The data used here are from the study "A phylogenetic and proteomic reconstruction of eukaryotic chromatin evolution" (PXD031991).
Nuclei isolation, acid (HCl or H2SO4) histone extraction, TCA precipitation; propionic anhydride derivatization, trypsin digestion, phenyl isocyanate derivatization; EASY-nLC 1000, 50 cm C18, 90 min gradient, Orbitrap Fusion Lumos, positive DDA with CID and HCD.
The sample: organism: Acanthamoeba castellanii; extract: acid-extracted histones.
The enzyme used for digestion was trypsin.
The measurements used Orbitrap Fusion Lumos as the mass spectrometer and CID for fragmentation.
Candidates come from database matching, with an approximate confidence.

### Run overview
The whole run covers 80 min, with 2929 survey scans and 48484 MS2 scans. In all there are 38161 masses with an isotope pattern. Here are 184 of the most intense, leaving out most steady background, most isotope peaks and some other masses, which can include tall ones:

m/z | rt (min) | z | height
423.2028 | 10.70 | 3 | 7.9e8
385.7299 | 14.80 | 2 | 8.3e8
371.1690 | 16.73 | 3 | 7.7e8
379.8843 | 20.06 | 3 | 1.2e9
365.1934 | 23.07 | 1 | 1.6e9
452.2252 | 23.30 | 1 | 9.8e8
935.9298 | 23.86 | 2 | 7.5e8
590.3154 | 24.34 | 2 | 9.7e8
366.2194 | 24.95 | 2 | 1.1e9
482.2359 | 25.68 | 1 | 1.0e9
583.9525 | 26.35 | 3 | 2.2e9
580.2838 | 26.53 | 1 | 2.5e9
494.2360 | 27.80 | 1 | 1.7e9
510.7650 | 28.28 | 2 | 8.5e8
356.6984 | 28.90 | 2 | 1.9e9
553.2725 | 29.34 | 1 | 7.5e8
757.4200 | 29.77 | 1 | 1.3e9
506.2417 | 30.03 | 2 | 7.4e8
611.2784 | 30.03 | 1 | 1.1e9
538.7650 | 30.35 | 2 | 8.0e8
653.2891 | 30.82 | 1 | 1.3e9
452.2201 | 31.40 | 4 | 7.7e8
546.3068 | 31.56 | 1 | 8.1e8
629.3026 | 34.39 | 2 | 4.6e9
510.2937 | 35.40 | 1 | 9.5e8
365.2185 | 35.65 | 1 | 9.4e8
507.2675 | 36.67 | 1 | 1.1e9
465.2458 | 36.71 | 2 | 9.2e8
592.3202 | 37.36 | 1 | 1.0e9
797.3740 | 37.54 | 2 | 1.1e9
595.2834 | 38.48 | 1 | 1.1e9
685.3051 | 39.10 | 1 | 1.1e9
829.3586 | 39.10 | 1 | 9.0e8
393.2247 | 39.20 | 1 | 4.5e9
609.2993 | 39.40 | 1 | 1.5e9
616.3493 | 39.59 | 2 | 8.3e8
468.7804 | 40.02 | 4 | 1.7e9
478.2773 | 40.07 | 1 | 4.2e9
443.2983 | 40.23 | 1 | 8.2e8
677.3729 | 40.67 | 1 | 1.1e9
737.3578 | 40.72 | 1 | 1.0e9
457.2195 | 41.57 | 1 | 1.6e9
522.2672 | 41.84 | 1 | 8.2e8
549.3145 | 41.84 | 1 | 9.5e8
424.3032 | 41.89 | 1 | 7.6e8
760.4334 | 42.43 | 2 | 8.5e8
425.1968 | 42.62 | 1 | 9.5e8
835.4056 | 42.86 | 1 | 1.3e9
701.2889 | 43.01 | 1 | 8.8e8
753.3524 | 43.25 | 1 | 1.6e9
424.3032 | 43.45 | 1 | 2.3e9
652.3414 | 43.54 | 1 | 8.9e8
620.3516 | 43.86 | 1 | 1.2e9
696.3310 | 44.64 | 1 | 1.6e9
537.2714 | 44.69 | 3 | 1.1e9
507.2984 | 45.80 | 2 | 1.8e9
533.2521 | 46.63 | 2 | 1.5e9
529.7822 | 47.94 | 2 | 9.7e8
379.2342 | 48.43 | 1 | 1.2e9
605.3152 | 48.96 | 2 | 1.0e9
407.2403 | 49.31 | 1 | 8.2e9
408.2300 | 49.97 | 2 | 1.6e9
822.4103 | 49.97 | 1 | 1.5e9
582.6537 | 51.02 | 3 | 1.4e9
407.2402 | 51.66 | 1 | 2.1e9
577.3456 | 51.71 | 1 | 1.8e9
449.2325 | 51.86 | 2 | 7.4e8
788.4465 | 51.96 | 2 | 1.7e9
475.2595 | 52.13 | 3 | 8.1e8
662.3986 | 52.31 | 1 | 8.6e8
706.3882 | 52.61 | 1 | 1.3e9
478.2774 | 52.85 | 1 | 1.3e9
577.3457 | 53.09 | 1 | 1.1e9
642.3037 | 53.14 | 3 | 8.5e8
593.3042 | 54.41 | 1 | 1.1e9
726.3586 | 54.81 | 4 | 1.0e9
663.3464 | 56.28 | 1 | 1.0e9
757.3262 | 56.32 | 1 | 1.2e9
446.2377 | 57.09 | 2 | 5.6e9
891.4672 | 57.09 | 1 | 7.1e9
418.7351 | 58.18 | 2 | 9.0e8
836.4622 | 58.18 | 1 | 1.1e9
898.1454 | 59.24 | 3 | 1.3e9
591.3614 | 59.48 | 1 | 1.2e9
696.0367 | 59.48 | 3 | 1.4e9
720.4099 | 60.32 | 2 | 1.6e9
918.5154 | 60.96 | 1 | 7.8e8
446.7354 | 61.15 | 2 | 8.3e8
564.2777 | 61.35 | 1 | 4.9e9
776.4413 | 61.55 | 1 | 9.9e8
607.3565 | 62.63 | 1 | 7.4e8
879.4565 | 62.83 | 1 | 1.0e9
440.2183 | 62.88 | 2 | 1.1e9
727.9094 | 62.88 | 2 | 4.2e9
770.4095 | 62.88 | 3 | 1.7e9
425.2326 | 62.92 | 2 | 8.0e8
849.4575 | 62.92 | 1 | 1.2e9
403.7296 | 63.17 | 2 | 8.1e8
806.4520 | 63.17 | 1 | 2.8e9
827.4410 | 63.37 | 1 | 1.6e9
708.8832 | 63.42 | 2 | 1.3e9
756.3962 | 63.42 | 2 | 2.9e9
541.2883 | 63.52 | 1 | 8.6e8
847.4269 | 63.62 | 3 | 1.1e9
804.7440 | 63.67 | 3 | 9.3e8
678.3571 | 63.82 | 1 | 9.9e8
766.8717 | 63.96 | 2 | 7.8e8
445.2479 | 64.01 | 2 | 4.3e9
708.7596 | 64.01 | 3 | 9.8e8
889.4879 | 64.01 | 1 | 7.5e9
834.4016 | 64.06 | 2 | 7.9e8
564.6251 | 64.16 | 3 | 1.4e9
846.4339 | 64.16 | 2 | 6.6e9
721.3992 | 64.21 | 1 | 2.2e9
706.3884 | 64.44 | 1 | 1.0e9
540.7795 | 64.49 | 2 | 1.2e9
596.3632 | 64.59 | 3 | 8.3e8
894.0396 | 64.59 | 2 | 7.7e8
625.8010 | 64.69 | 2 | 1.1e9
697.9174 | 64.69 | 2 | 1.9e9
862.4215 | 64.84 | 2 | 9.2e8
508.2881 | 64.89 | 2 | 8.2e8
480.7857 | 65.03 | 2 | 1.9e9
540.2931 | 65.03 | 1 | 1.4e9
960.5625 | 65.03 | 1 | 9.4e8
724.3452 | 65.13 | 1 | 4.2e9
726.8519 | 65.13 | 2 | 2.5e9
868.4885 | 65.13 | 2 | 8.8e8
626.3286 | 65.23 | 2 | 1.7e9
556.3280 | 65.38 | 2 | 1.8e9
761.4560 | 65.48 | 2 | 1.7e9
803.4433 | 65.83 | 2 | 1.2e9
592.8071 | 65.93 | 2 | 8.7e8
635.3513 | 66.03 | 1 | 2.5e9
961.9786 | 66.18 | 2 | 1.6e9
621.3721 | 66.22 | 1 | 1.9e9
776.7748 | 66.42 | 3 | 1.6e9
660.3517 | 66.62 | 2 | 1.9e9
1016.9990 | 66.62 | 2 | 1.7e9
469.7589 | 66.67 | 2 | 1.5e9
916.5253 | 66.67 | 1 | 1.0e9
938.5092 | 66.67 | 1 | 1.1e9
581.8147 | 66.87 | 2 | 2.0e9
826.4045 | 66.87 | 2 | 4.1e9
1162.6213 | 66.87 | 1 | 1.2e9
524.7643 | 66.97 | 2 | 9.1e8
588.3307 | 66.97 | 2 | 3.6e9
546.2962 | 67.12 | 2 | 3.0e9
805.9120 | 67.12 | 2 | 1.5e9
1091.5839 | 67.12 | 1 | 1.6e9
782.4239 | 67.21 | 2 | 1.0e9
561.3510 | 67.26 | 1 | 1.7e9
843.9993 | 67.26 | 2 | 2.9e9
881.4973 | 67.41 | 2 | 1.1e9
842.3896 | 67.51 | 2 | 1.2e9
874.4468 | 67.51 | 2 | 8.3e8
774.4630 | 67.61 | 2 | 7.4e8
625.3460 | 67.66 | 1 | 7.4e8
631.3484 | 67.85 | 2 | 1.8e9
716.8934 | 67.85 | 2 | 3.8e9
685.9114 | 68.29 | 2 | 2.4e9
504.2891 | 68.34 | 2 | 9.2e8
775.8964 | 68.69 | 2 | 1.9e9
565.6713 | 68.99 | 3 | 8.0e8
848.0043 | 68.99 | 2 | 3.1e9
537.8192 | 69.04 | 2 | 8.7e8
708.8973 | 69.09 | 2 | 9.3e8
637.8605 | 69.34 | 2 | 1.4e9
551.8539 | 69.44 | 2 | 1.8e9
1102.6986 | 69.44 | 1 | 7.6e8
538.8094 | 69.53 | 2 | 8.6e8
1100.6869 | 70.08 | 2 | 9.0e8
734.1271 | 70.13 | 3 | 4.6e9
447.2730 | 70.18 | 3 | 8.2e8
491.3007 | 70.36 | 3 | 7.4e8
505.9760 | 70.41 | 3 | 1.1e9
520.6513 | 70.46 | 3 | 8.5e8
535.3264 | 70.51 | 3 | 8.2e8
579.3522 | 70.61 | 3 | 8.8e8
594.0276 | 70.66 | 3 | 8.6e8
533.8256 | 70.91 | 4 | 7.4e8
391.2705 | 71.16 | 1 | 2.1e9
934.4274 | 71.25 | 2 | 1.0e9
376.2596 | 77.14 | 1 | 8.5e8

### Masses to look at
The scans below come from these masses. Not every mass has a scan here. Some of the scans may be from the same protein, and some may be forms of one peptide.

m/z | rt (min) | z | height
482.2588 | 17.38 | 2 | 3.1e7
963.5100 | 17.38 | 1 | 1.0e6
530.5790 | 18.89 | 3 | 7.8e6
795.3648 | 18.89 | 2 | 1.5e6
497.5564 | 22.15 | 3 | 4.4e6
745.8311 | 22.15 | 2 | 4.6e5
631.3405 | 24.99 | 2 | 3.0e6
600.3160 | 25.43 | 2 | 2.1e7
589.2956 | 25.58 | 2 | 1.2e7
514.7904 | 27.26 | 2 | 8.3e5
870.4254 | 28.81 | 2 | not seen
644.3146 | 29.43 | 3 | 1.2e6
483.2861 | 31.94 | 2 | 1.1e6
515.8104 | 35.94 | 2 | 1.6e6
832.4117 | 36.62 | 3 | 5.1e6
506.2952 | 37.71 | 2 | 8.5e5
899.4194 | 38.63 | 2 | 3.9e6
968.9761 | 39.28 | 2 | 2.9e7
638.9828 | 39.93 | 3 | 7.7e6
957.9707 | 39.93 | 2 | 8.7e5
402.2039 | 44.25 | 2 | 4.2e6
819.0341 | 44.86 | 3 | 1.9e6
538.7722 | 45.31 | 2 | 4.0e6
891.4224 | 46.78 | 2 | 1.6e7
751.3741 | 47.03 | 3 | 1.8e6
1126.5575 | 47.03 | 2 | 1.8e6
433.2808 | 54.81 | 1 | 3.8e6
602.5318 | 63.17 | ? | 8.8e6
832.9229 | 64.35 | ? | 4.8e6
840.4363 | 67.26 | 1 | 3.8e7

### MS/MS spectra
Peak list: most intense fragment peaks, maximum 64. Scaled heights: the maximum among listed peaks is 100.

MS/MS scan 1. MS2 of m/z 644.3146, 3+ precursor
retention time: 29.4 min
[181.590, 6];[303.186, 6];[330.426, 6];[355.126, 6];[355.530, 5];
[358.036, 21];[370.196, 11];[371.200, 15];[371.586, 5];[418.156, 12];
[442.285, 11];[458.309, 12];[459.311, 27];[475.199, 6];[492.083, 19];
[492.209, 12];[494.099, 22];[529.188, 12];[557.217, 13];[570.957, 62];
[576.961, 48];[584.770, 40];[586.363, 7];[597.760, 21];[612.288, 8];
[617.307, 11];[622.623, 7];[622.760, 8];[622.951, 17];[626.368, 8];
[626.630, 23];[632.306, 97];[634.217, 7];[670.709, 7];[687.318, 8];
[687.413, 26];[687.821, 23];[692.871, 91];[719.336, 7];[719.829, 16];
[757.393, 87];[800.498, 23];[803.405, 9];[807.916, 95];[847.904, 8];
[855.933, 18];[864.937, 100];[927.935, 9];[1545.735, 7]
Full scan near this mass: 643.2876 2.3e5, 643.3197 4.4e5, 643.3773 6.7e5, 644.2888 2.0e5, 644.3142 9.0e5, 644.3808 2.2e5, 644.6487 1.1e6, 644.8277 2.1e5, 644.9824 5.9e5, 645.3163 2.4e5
Peak labels: y4 = 586.363 | y5 = 687.413 | y6 = 800.498 | y11++ = 692.871 | y12++ = 757.393 | y13++ = 807.916 | y14++ = 864.937 | y14+++ = 576.961 | b4 = 418.156 | b11++ = 622.760 | y14-H2O++ = 855.933 | b5-H2O = 529.188 | b10-H2O++ = 557.217
Best hit: SDNTESM[Oxidation]NHVITNK[Propionyl]IR (30%)

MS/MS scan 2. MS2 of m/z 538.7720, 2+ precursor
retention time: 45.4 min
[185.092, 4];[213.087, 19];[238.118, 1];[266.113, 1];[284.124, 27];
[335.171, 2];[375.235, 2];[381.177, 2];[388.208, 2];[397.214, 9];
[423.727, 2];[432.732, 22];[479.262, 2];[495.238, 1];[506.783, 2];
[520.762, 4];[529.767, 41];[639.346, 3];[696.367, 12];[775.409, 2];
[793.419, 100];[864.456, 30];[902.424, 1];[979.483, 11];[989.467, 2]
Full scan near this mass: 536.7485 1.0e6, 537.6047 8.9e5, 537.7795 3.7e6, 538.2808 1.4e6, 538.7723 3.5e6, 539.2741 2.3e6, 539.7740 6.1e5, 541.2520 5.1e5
Peak labels: y3 = 375.235 | y5 = 639.346 | y6 = 696.367 | y7 = 793.419 | y7++ = 397.214 | y8 = 864.456 | y8++ = 432.732 | y9 = 979.483 | b2 = 213.087 | b3 = 284.124 | b4 = 381.177 | b9 = 902.424 | y7-H2O = 775.409 | y7-H2O++ = 388.208 | y8-H2O++ = 423.727 | b3-H2O = 266.113 | a2 = 185.092 | parent-H2O++ = 529.767
Best hit: PDAPGTYTVR (99%)

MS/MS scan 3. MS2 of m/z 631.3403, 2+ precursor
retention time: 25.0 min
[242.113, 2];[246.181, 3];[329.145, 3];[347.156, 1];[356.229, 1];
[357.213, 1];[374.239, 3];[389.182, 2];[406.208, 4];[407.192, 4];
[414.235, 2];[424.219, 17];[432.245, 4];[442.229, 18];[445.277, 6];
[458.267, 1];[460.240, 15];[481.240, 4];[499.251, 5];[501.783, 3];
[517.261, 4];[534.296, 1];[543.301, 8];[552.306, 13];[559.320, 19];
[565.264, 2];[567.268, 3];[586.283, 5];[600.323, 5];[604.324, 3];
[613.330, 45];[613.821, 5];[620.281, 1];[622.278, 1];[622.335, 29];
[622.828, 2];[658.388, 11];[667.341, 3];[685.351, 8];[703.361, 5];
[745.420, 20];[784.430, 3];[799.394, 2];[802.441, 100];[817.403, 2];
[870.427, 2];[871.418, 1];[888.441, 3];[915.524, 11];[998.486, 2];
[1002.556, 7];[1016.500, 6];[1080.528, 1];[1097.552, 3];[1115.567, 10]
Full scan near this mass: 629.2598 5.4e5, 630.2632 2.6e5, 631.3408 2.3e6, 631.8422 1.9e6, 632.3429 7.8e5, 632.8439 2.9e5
Peak labels: y2 = 246.181 | y3 = 374.239 | y4 = 445.277 | y5 = 559.320 | y6 = 658.388 | y7 = 745.420 | y8 = 802.441 | y9 = 915.524 | y9++ = 458.267 | y10 = 1002.556 | y10++ = 501.783 | y11++ = 552.306 | b4 = 347.156 | b5 = 460.240 | b6 = 517.261 | b8 = 703.361 | b9 = 817.403 | b10 = 888.441 | b11 = 1016.500 | b12 = 1115.567 | y3-H2O = 356.229 | y3-NH3 = 357.213 | y8-H2O = 784.430 | y11-H2O++ = 543.301 | b3-H2O = 242.113 | b4-H2O = 329.145 | b5-H2O = 442.229 | b6-H2O = 499.251 | b7-H2O = 586.283 | b8-H2O = 685.351 | b9-H2O = 799.394 | b10-H2O = 870.427 | b10-NH3 = 871.418 | b11-H2O = 998.486 | b12-H2O = 1097.552 | a5 = 432.245 | parent-H2O++ = 622.335 | parent-NH3++ = 622.828
Best hit: GTTSLGSVNAQVK (99%)

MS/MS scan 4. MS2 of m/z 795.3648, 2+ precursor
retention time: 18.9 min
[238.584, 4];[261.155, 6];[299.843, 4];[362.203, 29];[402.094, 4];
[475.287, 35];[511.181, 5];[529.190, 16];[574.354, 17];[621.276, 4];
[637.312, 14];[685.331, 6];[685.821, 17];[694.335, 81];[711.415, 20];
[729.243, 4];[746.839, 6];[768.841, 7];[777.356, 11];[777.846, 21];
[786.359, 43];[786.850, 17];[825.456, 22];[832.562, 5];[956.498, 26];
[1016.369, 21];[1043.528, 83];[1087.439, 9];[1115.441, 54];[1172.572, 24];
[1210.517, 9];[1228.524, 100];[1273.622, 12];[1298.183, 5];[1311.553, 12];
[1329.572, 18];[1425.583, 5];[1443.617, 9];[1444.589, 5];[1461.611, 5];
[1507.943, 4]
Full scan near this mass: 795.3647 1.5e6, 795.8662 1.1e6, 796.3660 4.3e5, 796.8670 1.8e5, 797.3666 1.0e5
Peak labels: y2 = 261.155 | y3 = 362.203 | y4 = 475.287 | y5 = 574.354 | y6 = 711.415 | y7 = 825.456 | y8 = 956.498 | y9 = 1043.528 | y10 = 1172.572 | y11 = 1273.622 | y11++ = 637.312 | y12++ = 694.335 | b9 = 1016.369 | b10 = 1115.441 | b11 = 1228.524 | b12 = 1329.572 | b13 = 1443.617 | y12-H2O++ = 685.331 | y12-NH3++ = 685.821 | b5-H2O = 529.190 | b11-H2O = 1210.517 | b12-H2O = 1311.553 | a10 = 1087.439 | parent-H2O++ = 786.359 | parent-NH3++ = 786.850
Best hit: SDNTESMNHVITNK (99%)

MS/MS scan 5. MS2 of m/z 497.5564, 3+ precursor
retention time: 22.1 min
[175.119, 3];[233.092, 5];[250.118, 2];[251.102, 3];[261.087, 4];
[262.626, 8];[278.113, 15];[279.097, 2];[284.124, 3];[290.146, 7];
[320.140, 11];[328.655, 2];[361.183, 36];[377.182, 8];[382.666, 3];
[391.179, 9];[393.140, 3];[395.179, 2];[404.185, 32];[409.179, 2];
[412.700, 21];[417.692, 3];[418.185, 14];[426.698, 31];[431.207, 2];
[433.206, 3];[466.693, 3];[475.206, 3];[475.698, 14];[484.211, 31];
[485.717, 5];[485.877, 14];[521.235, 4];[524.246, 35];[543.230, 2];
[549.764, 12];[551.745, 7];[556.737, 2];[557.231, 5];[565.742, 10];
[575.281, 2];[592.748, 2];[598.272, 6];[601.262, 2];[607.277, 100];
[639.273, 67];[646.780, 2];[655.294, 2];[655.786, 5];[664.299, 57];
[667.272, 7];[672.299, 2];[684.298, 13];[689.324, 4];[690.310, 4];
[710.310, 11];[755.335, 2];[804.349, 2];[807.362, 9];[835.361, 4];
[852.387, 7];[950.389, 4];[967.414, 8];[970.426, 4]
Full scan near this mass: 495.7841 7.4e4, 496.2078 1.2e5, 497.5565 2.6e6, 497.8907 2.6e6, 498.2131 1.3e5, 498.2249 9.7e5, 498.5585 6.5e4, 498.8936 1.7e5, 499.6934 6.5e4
Peak labels: y1 = 175.119 | y2 = 290.146 | y3 = 361.183 | y4 = 524.246 | y4++ = 262.626 | y5 = 639.273 | y5++ = 320.140 | y6 = 710.310 | y7 = 807.362 | y7++ = 404.185 | y8 = 970.426 | y8++ = 485.717 | y9++ = 549.764 | y10++ = 607.277 | y11++ = 664.299 | b2 = 278.113 | b3 = 393.140 | b4 = 521.235 | b5 = 684.298 | b6++ = 391.179 | b7 = 852.387 | b7++ = 426.698 | b8 = 967.414 | b8++ = 484.211 | b9++ = 565.742 | b10++ = 601.262 | y7-H2O++ = 395.179 | y10-H2O++ = 598.272 | y11-H2O++ = 655.294 | y11-NH3++ = 655.786 | b2-NH3 = 261.087 | b5-NH3 = 667.272 | b6-NH3++ = 382.666 | b7-NH3 = 835.361 | b7-H2O++ = 417.692 | b7-NH3++ = 418.185 | b8-NH3 = 950.389 | b8-H2O++ = 475.206 | b8-NH3++ = 475.698 | b9-H2O++ = 556.737 | b9-NH3++ = 557.231 | b10-NH3++ = 592.748 | a2 = 250.118 | int(DY-CO) = 251.102 | int(DY) = 279.097 | int(PAD) = 284.124
Best hit: YNDKYPADYADR (99%)

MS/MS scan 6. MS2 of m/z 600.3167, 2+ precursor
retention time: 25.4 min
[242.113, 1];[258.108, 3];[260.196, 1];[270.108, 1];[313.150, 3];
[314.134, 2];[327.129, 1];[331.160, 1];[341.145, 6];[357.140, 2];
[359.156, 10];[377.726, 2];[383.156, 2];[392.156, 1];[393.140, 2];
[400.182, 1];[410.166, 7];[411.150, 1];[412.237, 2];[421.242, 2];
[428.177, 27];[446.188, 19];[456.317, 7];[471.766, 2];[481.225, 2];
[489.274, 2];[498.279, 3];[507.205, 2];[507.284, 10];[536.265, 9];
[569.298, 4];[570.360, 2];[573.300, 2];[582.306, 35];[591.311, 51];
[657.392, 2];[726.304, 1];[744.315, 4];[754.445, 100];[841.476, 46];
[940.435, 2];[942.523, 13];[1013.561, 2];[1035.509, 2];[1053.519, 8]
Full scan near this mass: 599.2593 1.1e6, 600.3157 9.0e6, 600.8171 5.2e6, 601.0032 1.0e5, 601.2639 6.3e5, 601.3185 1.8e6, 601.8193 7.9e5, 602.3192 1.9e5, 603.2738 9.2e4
Peak labels: y2 = 260.196 | y4 = 456.317 | y5 = 570.360 | y6 = 657.392 | y7 = 754.445 | y7++ = 377.726 | y8 = 841.476 | y8++ = 421.242 | y9 = 942.523 | y9++ = 471.766 | y10 = 1013.561 | y10++ = 507.284 | b3 = 258.108 | b4 = 359.156 | b5 = 446.188 | b8 = 744.315 | b10 = 940.435 | b11 = 1053.519 | y8-H2O++ = 412.237 | y10-H2O++ = 498.279 | b4-H2O = 341.145 | b5-H2O = 428.177 | b8-H2O = 726.304 | b11-H2O = 1035.509 | a4 = 331.160 | parent-H2O++ = 591.311
Best hit: ADATSPSNPVLK (99%)

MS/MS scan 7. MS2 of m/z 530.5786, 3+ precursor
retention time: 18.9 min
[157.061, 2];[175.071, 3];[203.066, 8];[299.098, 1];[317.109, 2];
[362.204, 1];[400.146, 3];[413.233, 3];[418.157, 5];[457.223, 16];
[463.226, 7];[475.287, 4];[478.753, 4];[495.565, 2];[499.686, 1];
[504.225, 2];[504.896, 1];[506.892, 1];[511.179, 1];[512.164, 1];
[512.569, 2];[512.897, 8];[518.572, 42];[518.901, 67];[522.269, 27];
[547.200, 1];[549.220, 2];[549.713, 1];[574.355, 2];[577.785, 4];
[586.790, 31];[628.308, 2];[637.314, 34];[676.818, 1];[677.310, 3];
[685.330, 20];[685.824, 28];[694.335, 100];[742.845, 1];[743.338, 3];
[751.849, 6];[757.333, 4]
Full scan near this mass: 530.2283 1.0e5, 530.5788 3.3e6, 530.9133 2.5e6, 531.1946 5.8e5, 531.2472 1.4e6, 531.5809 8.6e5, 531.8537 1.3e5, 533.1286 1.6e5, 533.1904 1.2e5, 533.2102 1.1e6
Same neutral mass as scan 4, at another charge and at about the same time. Shared peaks include that scan's y3, y4, y5, y11++ and y12++.
Peak labels: y3 = 362.204 | y4 = 475.287 | y5 = 574.355 | y7++ = 413.233 | y8++ = 478.753 | y9++ = 522.269 | y10++ = 586.790 | y11++ = 637.314 | y12++ = 694.335 | y12+++ = 463.226 | y13++ = 751.849 | b2 = 203.066 | b3 = 317.109 | b4 = 418.157 | b5 = 547.200 | y10-H2O++ = 577.785 | y11-H2O++ = 628.308 | y12-H2O++ = 685.330 | y12-NH3++ = 685.824 | y13-H2O++ = 742.845 | y13-NH3++ = 743.338 | b3-H2O = 299.098 | b4-H2O = 400.146 | b9-H2O++ = 499.686 | b10-H2O++ = 549.220 | b10-NH3++ = 549.713 | a2 = 175.071
Best hit: SDNTESMNHVITNK (99%)

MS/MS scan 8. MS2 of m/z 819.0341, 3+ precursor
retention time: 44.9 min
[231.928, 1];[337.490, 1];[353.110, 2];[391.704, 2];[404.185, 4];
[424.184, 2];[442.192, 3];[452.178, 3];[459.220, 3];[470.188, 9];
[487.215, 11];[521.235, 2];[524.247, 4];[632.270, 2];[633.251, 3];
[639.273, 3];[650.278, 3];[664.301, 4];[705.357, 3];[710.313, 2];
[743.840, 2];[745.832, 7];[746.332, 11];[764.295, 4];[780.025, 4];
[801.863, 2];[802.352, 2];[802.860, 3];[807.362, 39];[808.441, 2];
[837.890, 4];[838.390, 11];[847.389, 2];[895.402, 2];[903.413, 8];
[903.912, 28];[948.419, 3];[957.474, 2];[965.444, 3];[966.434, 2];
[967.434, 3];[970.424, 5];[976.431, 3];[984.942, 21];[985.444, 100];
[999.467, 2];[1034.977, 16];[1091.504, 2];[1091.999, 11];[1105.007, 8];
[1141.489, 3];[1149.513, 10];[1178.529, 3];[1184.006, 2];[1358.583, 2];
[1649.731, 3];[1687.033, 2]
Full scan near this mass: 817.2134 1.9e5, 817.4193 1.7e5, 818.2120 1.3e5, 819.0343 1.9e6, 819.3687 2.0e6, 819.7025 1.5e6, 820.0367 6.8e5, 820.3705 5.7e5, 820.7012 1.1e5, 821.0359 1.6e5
Compared with scan 5, the neutral mass is about 964.43 Da heavier. Recurring here: scan 5's y4, y5, y6, y7, y7++, y8 and y11++. Shifted by that mass, divided by the ion's charge: scan 5's b8++ to 966.434 (b16++ here).
Peak labels: y4 = 524.247 | y5 = 639.273 | y6 = 710.313 | y7 = 807.362 | y7++ = 404.185 | y8 = 970.424 | y11++ = 664.301 | y12++ = 745.832 | y13++ = 837.890 | y14++ = 903.413 | y15++ = 984.942 | y17++ = 1091.504 | b5 = 487.215 | b6 = 650.278 | b8 = 965.444 | b16++ = 966.434 | y15-NH3++ = 976.431 | b5-NH3 = 470.188 | b6-H2O = 632.270 | b6-NH3 = 633.251 | b7-NH3 = 764.295 | b8-NH3 = 948.419 | a5 = 459.220 | int(YNDK) = 521.235 | y12++ isotope = 746.332
Best hit: TGDNVYMK[Propionyl]YNDKYPADYADR (90%)

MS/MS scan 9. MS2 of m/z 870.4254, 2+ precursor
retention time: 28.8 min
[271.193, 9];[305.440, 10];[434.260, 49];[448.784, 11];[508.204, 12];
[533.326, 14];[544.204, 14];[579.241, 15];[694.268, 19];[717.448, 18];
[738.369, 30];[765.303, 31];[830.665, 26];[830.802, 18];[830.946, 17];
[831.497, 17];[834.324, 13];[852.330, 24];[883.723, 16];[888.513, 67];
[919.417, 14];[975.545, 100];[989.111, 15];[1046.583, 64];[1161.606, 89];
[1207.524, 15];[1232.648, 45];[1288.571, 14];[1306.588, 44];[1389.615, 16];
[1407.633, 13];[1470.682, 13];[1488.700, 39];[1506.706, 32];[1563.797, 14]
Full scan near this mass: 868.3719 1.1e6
Peak labels: y4 = 434.260 | y5 = 533.326 | y6 = 717.448 | y7 = 831.497 | y8 = 888.513 | y9 = 975.545 | y10 = 1046.583 | y11 = 1161.606 | y12 = 1232.648 | y14++ = 738.369 | b4 = 508.204 | b5 = 579.241 | b6 = 694.268 | b7 = 765.303 | b8 = 852.330 | b11 = 1207.524 | b12 = 1306.588 | b13 = 1407.633 | b14 = 1506.706 | b8-H2O = 834.324 | b12-H2O = 1288.571 | b13-H2O = 1389.615 | b14-H2O = 1488.700
Best hit: YTDQADASGNK[Propionyl]VTVSK (80%)

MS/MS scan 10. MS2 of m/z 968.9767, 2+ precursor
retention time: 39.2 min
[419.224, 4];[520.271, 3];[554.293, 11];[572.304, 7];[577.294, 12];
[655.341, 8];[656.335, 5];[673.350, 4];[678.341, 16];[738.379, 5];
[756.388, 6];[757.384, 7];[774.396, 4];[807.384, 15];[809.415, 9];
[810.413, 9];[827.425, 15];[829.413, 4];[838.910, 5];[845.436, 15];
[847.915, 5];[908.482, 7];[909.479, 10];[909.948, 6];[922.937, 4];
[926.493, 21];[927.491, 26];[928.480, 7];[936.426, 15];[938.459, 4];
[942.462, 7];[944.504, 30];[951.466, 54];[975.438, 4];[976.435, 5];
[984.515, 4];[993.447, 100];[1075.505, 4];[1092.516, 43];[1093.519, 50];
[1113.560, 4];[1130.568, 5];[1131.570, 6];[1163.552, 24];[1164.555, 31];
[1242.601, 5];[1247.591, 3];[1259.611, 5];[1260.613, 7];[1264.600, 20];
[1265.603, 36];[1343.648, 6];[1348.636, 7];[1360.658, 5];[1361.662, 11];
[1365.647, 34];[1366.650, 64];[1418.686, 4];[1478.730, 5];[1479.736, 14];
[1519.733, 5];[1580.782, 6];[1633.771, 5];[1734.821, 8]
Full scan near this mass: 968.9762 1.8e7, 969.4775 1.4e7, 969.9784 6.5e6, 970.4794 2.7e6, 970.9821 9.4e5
Peak labels: y4 = 419.224 | y5 = 520.271 | y6 = 577.294 | y7 = 678.341 | y8 = 807.384 | y9 = 936.426 | y10 = 993.447 | y11 = 1092.516 | y12 = 1163.552 | y13 = 1264.600 | y14 = 1365.647 | y15 = 1478.730 | b6 = 572.304 | b7 = 673.350 | b8 = 774.396 | b9 = 845.436 | b10 = 944.504 | b12 = 1130.568 | b13 = 1259.611 | b14 = 1360.658 | y10-H2O = 975.438 | b6-H2O = 554.293 | b7-H2O = 655.341 | b8-H2O = 756.388 | b9-H2O = 827.425 | b10-H2O = 926.493 | y10-H2O isotope = 976.435 | y11 isotope = 1093.519 | b12 isotope = 1131.570 | y12 isotope = 1164.555 | b13 isotope = 1260.613
Best hit: SGVNTLTTAVGEETGTNTGK (99%)

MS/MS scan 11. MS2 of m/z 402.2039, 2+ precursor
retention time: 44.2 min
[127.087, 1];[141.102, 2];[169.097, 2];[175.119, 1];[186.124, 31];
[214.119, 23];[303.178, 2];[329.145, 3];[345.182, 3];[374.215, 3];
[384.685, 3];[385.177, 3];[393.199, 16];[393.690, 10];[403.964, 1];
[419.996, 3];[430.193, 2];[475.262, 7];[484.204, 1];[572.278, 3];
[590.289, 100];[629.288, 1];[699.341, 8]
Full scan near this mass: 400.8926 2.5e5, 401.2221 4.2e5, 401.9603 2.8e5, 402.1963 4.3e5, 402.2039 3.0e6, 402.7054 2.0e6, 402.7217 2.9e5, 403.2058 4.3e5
Peak labels: y1 = 175.119 | y2 = 303.178 | y3 = 374.215 | y4 = 475.262 | y5 = 590.289 | y6++ = 345.182 | b2 = 214.119 | b3 = 329.145 | b4 = 430.193 | b6 = 629.288 | y5-H2O = 572.278 | b5-NH3 = 484.204 | a2 = 186.124 | parent-H2O++ = 393.199 | parent-NH3++ = 393.690
Best hit: NVDTAQR (99%)

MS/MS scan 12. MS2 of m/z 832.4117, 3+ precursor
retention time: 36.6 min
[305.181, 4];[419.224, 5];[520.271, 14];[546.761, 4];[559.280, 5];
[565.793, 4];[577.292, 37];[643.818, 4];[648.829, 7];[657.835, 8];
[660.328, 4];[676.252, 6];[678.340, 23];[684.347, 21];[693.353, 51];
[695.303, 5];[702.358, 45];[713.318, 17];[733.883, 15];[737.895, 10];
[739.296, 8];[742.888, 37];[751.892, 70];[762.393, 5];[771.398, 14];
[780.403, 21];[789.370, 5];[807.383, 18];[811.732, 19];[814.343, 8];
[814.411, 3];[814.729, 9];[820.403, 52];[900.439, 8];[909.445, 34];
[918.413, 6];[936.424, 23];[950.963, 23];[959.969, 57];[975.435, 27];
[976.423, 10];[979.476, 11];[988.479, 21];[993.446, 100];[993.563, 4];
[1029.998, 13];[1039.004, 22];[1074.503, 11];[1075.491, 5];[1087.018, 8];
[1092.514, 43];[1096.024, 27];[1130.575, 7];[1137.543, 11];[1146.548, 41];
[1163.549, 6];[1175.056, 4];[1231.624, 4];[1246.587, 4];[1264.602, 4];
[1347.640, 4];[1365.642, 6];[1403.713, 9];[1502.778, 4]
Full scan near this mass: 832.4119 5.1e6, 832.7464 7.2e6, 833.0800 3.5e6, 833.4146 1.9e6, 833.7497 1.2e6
Compared with scan 10, the neutral mass is about 558.27 Da heavier. Shared peaks include that scan's y7, y8, y9, y10, y11, y12, y13 and y14. Shifted by that mass: that scan's b6 to 1130.575 (b11 here), b7 to 1231.624 (b12 here), b9 to 1403.713 (b14 here), b10 to 1502.778 (b15 here).
Peak labels: y3 = 305.181 | y4 = 419.224 | y5 = 520.271 | y6 = 577.292 | y7 = 678.340 | y8 = 807.383 | y9 = 936.424 | y10 = 993.446 | y11 = 1092.514 | y11++ = 546.761 | y12 = 1163.549 | y13 = 1264.602 | y14 = 1365.642 | b5 = 559.280 | b11 = 1130.575 | b11++ = 565.793 | b12 = 1231.624 | b14 = 1403.713 | b14++ = 702.358 | b15 = 1502.778 | b15++ = 751.892 | b16++ = 780.403 | b18++ = 909.445 | b19++ = 959.969 | b20++ = 988.479 | b21++ = 1039.004 | b22++ = 1096.024 | b23++ = 1146.548 | b24++ = 1175.056 | y7-H2O = 660.328 | y8-H2O = 789.370 | y9-H2O = 918.413 | y10-H2O = 975.435 | y10-NH3 = 976.423 | y11-H2O = 1074.503 | y11-NH3 = 1075.491 | y13-H2O = 1246.587 | y14-H2O = 1347.640 | b13-H2O++ = 657.835 | b14-H2O++ = 693.353 | b15-H2O++ = 742.888 | b16-H2O++ = 771.398 | b18-H2O++ = 900.439 | b19-H2O++ = 950.963 | b20-H2O++ = 979.476 | b21-H2O++ = 1029.998 | b22-H2O++ = 1087.018 | b23-H2O++ = 1137.543
Best hit: VTSDRSGVNTLTTAVGEETGTNTGK (99%)

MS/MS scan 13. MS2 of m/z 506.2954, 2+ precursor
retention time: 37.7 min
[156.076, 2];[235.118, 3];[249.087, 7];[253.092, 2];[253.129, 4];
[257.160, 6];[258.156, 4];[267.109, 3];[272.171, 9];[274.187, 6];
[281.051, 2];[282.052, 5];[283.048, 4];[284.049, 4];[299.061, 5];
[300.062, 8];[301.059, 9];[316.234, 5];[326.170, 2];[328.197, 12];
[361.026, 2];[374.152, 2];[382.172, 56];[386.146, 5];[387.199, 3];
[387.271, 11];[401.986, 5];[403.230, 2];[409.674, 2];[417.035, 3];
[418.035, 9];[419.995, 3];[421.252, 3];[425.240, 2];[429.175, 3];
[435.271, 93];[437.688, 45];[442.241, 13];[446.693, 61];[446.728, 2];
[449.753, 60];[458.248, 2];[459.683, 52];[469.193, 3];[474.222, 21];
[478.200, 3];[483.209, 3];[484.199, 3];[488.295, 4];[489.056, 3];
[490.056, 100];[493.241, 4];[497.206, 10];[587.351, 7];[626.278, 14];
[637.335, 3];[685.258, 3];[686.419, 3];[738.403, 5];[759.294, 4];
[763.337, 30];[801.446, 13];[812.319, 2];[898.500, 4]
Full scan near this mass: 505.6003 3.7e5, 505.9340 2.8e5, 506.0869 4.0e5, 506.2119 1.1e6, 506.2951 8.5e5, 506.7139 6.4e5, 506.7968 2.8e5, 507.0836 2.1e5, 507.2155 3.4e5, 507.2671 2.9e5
Peak labels: y2 = 274.187 | y3 = 403.230 | y4 = 587.351 | y5 = 686.419 | y6 = 801.446 | y7 = 898.500 | y7++ = 449.753 | b3 = 326.170 | b4 = 425.240 | b6 = 738.403 | y2-NH3 = 257.160
Best hit: LPDVK[Propionyl]EVR (40%)

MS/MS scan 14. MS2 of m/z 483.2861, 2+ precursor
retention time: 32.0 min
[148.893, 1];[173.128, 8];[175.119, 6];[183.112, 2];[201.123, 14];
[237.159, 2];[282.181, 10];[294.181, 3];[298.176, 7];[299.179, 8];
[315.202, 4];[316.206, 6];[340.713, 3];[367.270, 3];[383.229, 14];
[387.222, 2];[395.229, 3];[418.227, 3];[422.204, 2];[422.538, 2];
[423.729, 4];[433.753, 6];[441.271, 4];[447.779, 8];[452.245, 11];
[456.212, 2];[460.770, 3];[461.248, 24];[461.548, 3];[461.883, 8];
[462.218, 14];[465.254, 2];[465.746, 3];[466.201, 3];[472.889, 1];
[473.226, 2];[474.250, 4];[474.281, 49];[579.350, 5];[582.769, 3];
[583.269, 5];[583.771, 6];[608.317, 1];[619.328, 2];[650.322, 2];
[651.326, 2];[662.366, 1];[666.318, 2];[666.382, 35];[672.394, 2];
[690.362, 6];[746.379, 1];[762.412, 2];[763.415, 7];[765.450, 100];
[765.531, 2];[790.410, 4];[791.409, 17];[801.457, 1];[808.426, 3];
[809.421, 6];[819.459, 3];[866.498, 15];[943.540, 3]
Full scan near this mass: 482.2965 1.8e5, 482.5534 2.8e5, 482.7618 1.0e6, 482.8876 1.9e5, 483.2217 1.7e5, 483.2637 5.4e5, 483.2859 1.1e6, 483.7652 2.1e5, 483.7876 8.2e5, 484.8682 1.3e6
Peak labels: y2 = 294.181 | y3 = 395.229 | y4 = 579.350 | y5 = 666.382 | y6 = 765.450 | y6++ = 383.229 | y7 = 866.498 | y7++ = 433.753 | b2 = 201.123 | b4 = 387.222 | b6 = 672.394 | b7 = 819.459 | b2-H2O = 183.112 | b3-H2O = 282.181 | b7-H2O = 801.457 | a2 = 173.128 | parent-H2O++ = 474.281
Best hit: VTVSK[Propionyl]TFK (85%)

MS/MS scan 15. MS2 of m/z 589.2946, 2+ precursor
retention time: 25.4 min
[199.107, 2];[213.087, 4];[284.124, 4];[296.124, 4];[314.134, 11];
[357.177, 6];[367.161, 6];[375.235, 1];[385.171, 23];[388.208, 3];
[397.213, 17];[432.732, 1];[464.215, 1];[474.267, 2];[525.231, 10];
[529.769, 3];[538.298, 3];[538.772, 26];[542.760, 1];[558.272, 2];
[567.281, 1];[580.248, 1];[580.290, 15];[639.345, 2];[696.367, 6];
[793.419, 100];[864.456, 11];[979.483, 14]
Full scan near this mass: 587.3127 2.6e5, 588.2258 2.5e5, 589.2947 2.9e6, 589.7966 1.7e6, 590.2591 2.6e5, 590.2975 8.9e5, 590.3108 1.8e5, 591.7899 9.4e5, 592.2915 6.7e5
Against scan 2, the neutral mass is about 101.05 Da heavier. Shared peaks include that scan's y3, y5, y6, y7, y7++, y8, y8++ and y9. Shifted by that mass: scan 2's b2 to 314.134 (b3 here), b3 to 385.171 (b4 here).
Peak labels: y3 = 375.235 | y4 = 538.298 | y5 = 639.345 | y6 = 696.367 | y7 = 793.419 | y7++ = 397.213 | y8 = 864.456 | y8++ = 432.732 | y9 = 979.483 | y10++ = 538.772 | b2 = 199.107 | b3 = 314.134 | b4 = 385.171 | y7-H2O++ = 388.208 | y10-H2O++ = 529.769 | b3-H2O = 296.124 | b4-H2O = 367.161 | b5-H2O = 464.215 | a4 = 357.177 | parent-H2O++ = 580.290 | int(PD) = 213.087 | int(PDA) = 284.124
Best hit: TPDAPGTYTVR (99%)

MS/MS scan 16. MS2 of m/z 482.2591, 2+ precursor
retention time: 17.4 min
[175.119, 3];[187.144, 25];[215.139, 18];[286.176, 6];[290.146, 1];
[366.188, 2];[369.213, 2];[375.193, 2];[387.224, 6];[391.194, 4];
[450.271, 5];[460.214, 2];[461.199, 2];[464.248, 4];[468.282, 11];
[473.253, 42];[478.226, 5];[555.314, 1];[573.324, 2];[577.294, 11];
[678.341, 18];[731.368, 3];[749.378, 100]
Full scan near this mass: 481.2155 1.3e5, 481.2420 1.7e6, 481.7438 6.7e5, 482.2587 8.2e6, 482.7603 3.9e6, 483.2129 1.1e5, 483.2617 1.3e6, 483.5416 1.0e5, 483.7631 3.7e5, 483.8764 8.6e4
Peak labels: y1 = 175.119 | y2 = 290.146 | y3 = 391.194 | y4 = 478.226 | y5 = 577.294 | y6 = 678.341 | y7 = 749.378 | y7++ = 375.193 | b2 = 215.139 | b3 = 286.176 | b4 = 387.224 | b6 = 573.324 | y4-H2O = 460.214 | y4-NH3 = 461.199 | y7-H2O = 731.368 | y7-H2O++ = 366.188 | b4-H2O = 369.213 | b5-H2O = 468.282 | b6-H2O = 555.314 | a2 = 187.144 | parent-H2O++ = 473.253
Best hit: TIATVSTDR (99%)

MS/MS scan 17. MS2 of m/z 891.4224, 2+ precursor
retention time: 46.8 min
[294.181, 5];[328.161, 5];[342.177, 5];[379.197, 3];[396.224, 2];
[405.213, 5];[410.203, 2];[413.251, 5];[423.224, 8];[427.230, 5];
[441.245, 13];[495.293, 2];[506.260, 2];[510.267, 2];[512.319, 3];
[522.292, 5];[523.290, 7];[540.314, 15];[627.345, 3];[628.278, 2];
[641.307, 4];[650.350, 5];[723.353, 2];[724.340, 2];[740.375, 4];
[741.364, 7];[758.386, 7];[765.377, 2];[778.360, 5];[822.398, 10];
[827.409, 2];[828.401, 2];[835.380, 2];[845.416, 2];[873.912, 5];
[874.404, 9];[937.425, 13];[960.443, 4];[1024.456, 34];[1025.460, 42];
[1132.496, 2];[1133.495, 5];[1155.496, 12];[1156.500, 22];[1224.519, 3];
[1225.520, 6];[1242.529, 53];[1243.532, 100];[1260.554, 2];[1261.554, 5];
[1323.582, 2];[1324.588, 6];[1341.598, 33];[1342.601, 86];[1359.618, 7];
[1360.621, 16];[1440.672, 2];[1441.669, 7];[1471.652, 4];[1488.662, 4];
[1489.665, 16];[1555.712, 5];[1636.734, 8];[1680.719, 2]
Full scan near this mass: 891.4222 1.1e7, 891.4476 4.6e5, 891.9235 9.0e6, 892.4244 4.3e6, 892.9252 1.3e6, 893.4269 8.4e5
Peak labels: y2 = 294.181 | y3 = 423.224 | y4 = 522.292 | y5 = 650.350 | y6 = 765.377 | y7 = 822.398 | y8 = 937.425 | y9 = 1024.456 | y10 = 1155.496 | y11 = 1242.529 | y12 = 1341.598 | y13 = 1440.672 | b3 = 342.177 | b4 = 441.245 | b5 = 540.314 | b6 = 627.345 | b7 = 758.386 | b8 = 845.416 | b9 = 960.443 | b11 = 1132.496 | b12 = 1260.554 | b13 = 1359.618 | b14 = 1488.662 | y3-H2O = 405.213 | y11-H2O = 1224.519 | y12-H2O = 1323.582 | b5-NH3 = 523.290 | b7-H2O = 740.375 | b7-NH3 = 741.364 | b8-H2O = 827.409 | b12-NH3 = 1243.532 | b13-NH3 = 1342.601 | a4 = 413.251 | a5 = 512.319 | int(NNV) = 328.161 | int(NNVV) = 427.230 | y9 isotope = 1025.460
Best hit: INNVVSMSDGDQVEFK (99%)

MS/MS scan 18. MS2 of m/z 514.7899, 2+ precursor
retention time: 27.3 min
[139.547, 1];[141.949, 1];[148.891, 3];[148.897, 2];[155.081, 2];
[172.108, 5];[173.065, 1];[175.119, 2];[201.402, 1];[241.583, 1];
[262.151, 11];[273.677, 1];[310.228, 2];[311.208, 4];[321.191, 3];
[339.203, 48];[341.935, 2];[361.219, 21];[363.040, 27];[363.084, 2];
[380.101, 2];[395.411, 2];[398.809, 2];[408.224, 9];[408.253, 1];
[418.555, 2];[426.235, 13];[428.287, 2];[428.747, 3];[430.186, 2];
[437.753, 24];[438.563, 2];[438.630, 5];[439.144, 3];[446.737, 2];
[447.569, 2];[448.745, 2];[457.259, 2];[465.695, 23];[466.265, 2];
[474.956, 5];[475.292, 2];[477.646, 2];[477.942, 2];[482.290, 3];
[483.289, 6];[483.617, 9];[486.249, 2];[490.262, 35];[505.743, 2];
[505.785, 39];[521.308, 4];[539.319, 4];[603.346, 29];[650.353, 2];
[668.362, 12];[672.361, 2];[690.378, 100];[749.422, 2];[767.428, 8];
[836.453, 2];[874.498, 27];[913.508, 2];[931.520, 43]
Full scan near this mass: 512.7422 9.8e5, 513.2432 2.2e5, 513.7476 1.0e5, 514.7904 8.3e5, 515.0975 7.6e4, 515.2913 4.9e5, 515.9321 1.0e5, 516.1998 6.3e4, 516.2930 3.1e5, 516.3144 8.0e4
Peak labels: y1 = 175.119 | y2 = 262.151 | y3 = 361.219 | y4 = 490.262 | y5 = 603.346 | y6 = 690.378 | y7 = 874.498 | y7++ = 437.753 | y8 = 931.520 | y8++ = 466.265 | b2 = 155.081 | b3 = 339.203 | b4 = 426.235 | b5 = 539.319 | b6 = 668.362 | b7 = 767.428 | y6-H2O = 672.361 | y7-H2O++ = 428.747 | y8-H2O = 913.508 | y8-H2O++ = 457.259 | b3-H2O = 321.191 | b4-H2O = 408.224 | b5-H2O = 521.308 | b6-H2O = 650.353 | b7-H2O = 749.422 | b8-H2O = 836.453 | a3 = 311.208 | parent-H2O++ = 505.785
Best hit: PGK[Propionyl]SIEVSR (90%)

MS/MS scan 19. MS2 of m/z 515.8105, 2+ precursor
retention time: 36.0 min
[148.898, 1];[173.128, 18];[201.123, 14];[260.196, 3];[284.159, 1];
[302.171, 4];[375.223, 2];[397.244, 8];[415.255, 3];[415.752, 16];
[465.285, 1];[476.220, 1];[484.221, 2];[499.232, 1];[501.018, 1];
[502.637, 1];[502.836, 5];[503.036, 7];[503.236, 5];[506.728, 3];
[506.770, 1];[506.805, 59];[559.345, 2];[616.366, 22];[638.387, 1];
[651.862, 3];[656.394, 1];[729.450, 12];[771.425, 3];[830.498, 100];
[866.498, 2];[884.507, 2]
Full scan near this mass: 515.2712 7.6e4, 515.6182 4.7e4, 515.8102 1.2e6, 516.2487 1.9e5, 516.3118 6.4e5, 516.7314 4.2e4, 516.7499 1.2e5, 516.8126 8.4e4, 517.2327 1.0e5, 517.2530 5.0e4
Peak labels: y2 = 260.196 | y3 = 375.223 | y4 = 559.345 | y5 = 616.366 | y6 = 729.450 | y7 = 830.498 | y7++ = 415.752 | y8++ = 465.285 | b2 = 201.123 | b3 = 302.171 | b4 = 415.255 | b6 = 656.394 | b7 = 771.425 | b8 = 884.507 | b3-H2O = 284.159 | b4-H2O = 397.244 | b6-H2O = 638.387 | b8-H2O = 866.498 | a2 = 173.128 | parent-H2O++ = 506.805
Best hit: TVTIGK[Propionyl]DIK (90%)

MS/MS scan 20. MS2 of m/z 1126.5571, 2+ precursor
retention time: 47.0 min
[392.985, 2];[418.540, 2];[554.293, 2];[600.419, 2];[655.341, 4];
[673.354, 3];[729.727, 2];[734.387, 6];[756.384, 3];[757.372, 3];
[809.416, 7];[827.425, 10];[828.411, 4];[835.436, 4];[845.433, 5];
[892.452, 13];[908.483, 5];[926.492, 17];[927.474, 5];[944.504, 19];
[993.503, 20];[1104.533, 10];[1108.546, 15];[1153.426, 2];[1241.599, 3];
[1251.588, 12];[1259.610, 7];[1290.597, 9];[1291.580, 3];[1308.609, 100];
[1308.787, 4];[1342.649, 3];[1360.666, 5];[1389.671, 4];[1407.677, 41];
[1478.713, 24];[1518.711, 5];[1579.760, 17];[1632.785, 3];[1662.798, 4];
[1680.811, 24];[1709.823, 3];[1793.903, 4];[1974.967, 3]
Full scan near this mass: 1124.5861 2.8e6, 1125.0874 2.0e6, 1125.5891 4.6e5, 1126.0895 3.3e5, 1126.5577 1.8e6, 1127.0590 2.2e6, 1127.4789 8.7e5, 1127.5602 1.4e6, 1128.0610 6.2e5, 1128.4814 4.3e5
Against scan 10, this peptide measures about 315.16 Da heavier. Shared peaks include that scan's b7, b9, b10, b13 and b14. Moved by the same mass: that scan's y4 to 734.387 (y6 here), y5 to 835.436 (y7 here), y6 to 892.452 (y8 here), y7 to 993.503 (y9 here), y9 to 1251.588 (y11 here).
Peak labels: y6 = 734.387 | y7 = 835.436 | y8 = 892.452 | y9 = 993.503 | y11 = 1251.588 | y12 = 1308.609 | y13 = 1407.677 | y14 = 1478.713 | y15 = 1579.760 | y16 = 1680.811 | y17 = 1793.903 | b7 = 673.354 | b9 = 845.433 | b10 = 944.504 | b13 = 1259.610 | b14 = 1360.666 | b17 = 1632.785 | b20 = 1974.967 | y10-H2O = 1104.533 | y12-H2O = 1290.597 | y12-NH3 = 1291.580 | y13-H2O = 1389.671 | y16-H2O = 1662.798 | b6-H2O = 554.293 | b7-H2O = 655.341 | b8-H2O = 756.384 | b8-NH3 = 757.372 | b9-H2O = 827.425 | b9-NH3 = 828.411 | b10-H2O = 926.492 | b10-NH3 = 927.474 | b13-H2O = 1241.599 | b14-H2O = 1342.649
Best hit: SGVNTLTTAVGEETGTNTGK[Propionyl]MK (90%)

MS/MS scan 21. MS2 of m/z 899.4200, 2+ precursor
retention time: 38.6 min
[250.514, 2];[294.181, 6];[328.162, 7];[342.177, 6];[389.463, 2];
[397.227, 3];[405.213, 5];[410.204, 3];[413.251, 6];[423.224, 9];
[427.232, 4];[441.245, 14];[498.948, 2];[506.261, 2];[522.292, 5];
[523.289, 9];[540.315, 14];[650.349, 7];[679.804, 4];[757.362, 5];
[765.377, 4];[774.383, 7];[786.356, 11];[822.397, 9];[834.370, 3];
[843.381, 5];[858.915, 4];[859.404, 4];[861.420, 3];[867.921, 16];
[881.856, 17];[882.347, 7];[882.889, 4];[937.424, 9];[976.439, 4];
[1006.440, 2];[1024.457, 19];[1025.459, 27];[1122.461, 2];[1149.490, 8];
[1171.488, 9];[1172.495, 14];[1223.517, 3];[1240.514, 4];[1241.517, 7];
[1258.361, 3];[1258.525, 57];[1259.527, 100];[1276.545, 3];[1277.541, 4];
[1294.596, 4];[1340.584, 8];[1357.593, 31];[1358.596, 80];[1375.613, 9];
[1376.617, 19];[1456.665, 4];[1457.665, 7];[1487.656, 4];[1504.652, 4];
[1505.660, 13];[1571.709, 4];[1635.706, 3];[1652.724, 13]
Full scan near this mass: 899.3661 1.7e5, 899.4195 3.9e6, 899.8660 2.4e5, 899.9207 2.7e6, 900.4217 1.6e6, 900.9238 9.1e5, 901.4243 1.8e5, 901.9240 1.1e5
Compared with scan 17, the neutral mass is about 16.00 Da heavier. Recurring here: that scan's y2, y3, y4, y5, y6, y7, y8 and y9. Shifted by that mass: that scan's b7 to 774.383, b8 to 861.420, b9 to 976.439, b12 to 1276.545, b13 to 1375.613.
Peak labels: y2 = 294.181 | y3 = 423.224 | y4 = 522.292 | y5 = 650.349 | y6 = 765.377 | y7 = 822.397 | y8 = 937.424 | y9 = 1024.457 | y10 = 1171.488 | y11 = 1258.525 | y12 = 1357.593 | y13 = 1456.665 | b3 = 342.177 | b4 = 441.245 | b5 = 540.315 | b7 = 774.383 | b8 = 861.420 | b9 = 976.439 | b12 = 1276.545 | b13 = 1375.613 | b14 = 1504.652 | y3-H2O = 405.213 | y9-H2O = 1006.440 | y11-H2O = 1240.514 | y15-NH3++ = 834.370 | b5-NH3 = 523.289 | b12-NH3 = 1259.527 | b13-NH3 = 1358.596 | a4 = 413.251 | int(NNV) = 328.162 | int(NNVV) = 427.232 | b12 isotope = 1277.541
Best hit: INNVVSM[Oxidation]SDGDQVEFK (99%)

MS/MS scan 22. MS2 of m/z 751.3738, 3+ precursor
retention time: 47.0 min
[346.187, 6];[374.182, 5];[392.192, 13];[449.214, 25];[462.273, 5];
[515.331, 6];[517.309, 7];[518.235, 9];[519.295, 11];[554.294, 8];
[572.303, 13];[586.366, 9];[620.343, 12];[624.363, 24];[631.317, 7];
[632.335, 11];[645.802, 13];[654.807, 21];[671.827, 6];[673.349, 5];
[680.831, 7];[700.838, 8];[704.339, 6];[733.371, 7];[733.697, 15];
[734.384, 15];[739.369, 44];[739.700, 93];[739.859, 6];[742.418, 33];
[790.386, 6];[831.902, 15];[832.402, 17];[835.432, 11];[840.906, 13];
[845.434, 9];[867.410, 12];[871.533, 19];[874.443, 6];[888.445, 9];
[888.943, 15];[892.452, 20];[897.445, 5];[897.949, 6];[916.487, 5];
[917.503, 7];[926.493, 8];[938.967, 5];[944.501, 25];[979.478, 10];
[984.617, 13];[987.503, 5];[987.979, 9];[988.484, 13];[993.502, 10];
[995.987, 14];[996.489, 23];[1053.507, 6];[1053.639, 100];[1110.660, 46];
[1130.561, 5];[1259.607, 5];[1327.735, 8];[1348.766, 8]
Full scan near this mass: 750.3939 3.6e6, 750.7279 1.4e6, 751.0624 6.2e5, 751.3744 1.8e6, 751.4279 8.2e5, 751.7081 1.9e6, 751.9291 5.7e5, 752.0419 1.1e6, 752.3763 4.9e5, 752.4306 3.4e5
The same neutral mass as scan 20, at another charge and at about the same time. The peaks in common include that scan's b7, b9, b10, b13, y6, y7, y8 and y9.
Peak labels: y3 = 462.273 | y4 = 519.295 | y5 = 620.343 | y6 = 734.384 | y7 = 835.432 | y8 = 892.452 | y9 = 993.502 | y12++ = 654.807 | y13++ = 704.339 | y14++ = 739.859 | y15++ = 790.386 | y16++ = 840.906 | y17++ = 897.445 | b6 = 572.303 | b7 = 673.349 | b9 = 845.434 | b10 = 944.501 | b12 = 1130.561 | b13 = 1259.607 | b20++ = 987.979 | b21++ = 1053.507 | y8-H2O = 874.443 | y12-H2O++ = 645.802 | y16-H2O++ = 831.902 | y17-H2O++ = 888.445 | y17-NH3++ = 888.943 | y18-H2O++ = 938.967 | y19-H2O++ = 995.987 | y19-NH3++ = 996.489 | b6-H2O = 554.294 | b10-H2O = 926.493 | y16-H2O++ isotope = 832.402 | y17++ isotope = 897.949 | b20++ isotope = 988.484
Best hit: SGVNTLTTAVGEETGTNTGK[Propionyl]MK (80%); SGVNTLTTAVGEETGTNTGKMK[Propionyl] (5%)
Same sequence; the site is what is uncertain.

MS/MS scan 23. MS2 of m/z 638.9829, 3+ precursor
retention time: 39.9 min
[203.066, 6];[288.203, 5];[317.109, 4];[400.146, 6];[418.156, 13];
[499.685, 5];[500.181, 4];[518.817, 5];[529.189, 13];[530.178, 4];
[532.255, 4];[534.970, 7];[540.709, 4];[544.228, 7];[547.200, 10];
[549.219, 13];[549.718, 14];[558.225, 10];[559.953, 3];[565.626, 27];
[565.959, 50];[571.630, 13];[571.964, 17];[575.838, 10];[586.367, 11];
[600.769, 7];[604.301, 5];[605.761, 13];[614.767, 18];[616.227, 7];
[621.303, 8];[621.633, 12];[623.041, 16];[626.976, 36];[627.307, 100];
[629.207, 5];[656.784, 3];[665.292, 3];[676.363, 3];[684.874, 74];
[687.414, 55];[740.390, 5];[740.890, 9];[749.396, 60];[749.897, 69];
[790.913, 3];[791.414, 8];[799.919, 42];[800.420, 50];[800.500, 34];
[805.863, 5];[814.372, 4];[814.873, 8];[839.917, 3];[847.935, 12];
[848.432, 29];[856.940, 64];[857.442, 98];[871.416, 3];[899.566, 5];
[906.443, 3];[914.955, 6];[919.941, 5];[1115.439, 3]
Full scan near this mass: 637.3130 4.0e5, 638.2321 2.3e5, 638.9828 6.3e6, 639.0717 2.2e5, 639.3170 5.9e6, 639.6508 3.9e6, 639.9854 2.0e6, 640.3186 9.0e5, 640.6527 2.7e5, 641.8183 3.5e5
Compared with scan 4, this peptide measures about 325.21 Da heavier. Shared peaks include that scan's b10. Moved by the same mass, divided by the ion's charge: that scan's y2 to 586.367 (y4 here), y3 to 687.414 (y5 here), y4 to 800.500 (y6 here), y5 to 899.566 (y7 here), y11++ to 799.919 (y13++ here).
Peak labels: y2 = 288.203 | y4 = 586.367 | y5 = 687.414 | y6 = 800.500 | y7 = 899.566 | y8++ = 518.817 | y9++ = 575.838 | y11++ = 684.874 | y12++ = 749.396 | y13++ = 799.919 | y14++ = 856.940 | y14+++ = 571.630 | b2 = 203.066 | b3 = 317.109 | b4 = 418.156 | b5 = 547.200 | b10 = 1115.439 | b10++ = 558.225 | b11++ = 614.767 | b12++ = 665.292 | b14++ = 814.372 | y11-NH3++ = 676.363 | y12-H2O++ = 740.390 | y13-H2O++ = 790.913 | y13-NH3++ = 791.414 | y14-H2O++ = 847.935 | y14-NH3++ = 848.432 | b4-H2O = 400.146 | b5-H2O = 529.189 | b5-NH3 = 530.178 | b9-H2O++ = 499.685 | b9-NH3++ = 500.181 | b10-H2O++ = 549.219 | b11-H2O++ = 605.761 | b14-NH3++ = 805.863 | b10-H2O++ isotope = 549.718 | y14+++ isotope = 571.964 | y12-H2O++ isotope = 740.890 | y12++ isotope = 749.897 | y13++ isotope = 800.420 | b14++ isotope = 814.873 | y14++ isotope = 857.442
Best hit: SDNTESMNHVITNK[Propionyl]IR (85%)

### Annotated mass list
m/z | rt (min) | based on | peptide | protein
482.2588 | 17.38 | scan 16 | TIATVSTDR | Uncharacterized protein (A0A060HS03)
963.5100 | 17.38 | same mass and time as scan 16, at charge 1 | TIATVSTDR | Uncharacterized protein (A0A060HS03)
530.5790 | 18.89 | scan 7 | SDNTESMNHVITNK | Putative transcriptional regulator, AsnC family (A0A060HW21)
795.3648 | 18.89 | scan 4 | SDNTESMNHVITNK | Putative transcriptional regulator, AsnC family (A0A060HW21)
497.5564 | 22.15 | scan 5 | YNDKYPADYADR | Uncharacterized protein (A0A060HS03)
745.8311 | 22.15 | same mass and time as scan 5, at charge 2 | YNDKYPADYADR | Uncharacterized protein (A0A060HS03)
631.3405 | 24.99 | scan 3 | GTTSLGSVNAQVK | Uncharacterized protein (A0A060HS03)
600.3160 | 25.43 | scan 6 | ADATSPSNPVLK | Uncharacterized protein (A0A060HS03)
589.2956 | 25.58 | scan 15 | TPDAPGTYTVR | Uncharacterized protein (A0A060HS03)
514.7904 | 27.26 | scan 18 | PGK[Propionyl]SIEVSR | Uncharacterized protein (A0A060HS03)
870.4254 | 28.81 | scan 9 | YTDQADASGNK[Propionyl]VTVSK (uncertain) | Uncharacterized protein (A0A060HS03), if the peptide is right
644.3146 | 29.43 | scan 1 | SDNTESM[Oxidation]NHVITNK[Propionyl]IR (only a guess) | Putative transcriptional regulator, AsnC family (A0A060HW21), if the peptide is right
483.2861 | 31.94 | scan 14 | VTVSK[Propionyl]TFK | Uncharacterized protein (A0A060HS03)
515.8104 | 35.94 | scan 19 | TVTIGK[Propionyl]DIK | Uncharacterized protein (A0A060HS03)
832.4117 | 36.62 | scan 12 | VTSDRSGVNTLTTAVGEETGTNTGK | Uncharacterized protein (A0A060HS03)
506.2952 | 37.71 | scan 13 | LPDVK[Propionyl]EVR (only a guess) | Putative transcriptional regulator, AsnC family (A0A060HW21), if the peptide is right
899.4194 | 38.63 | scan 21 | INNVVSM[Oxidation]SDGDQVEFK | Uncharacterized protein (A0A060HS03)
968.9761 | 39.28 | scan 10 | SGVNTLTTAVGEETGTNTGK | Uncharacterized protein (A0A060HS03)
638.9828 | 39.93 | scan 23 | SDNTESMNHVITNK[Propionyl]IR | Putative transcriptional regulator, AsnC family (A0A060HW21)
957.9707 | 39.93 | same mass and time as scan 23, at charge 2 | SDNTESMNHVITNK[Propionyl]IR | Putative transcriptional regulator, AsnC family (A0A060HW21)
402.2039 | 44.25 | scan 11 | NVDTAQR | Uncharacterized protein (A0A060HS03)
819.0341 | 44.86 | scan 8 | TGDNVYMK[Propionyl]YNDKYPADYADR | Uncharacterized protein (A0A060HS03)
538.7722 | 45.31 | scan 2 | PDAPGTYTVR | Uncharacterized protein (A0A060HS03)
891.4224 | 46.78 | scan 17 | INNVVSMSDGDQVEFK | Uncharacterized protein (A0A060HS03)
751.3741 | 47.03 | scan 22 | SGVNTLTTAVGEETGTNTGK[Propionyl]MK (site uncertain) | Uncharacterized protein (A0A060HS03)
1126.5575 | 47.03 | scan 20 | SGVNTLTTAVGEETGTNTGK[Propionyl]MK | Uncharacterized protein (A0A060HS03)
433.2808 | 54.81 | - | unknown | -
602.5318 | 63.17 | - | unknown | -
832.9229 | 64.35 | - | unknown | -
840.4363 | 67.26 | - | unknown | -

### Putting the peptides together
- Scans 2, 3, 5, 6, 8, 10, 11, 12, 14, 15, 16, 17, 18, 19, 20, 21 and 22: 15 peptides of Uncharacterized protein (NVIE_016740, A0A060HS03, Nitrososphaera viennensis). These scans cover residues 89-101, 191-199, 355-361, 558-573, 594-602, 784-792, 877-903, 953-960, 1046-1065, 1089-1100 and 1168-1178 of its 1202 residues. Scan 9 may belong here too.
- Scans 4, 7 and 23: 2 peptides of Putative transcriptional regulator, AsnC family (NVIE_029540, A0A060HW21, Nitrososphaera viennensis). These scans cover residues 46-61 of its 82 residues. Scans 1 and 13 may belong here too.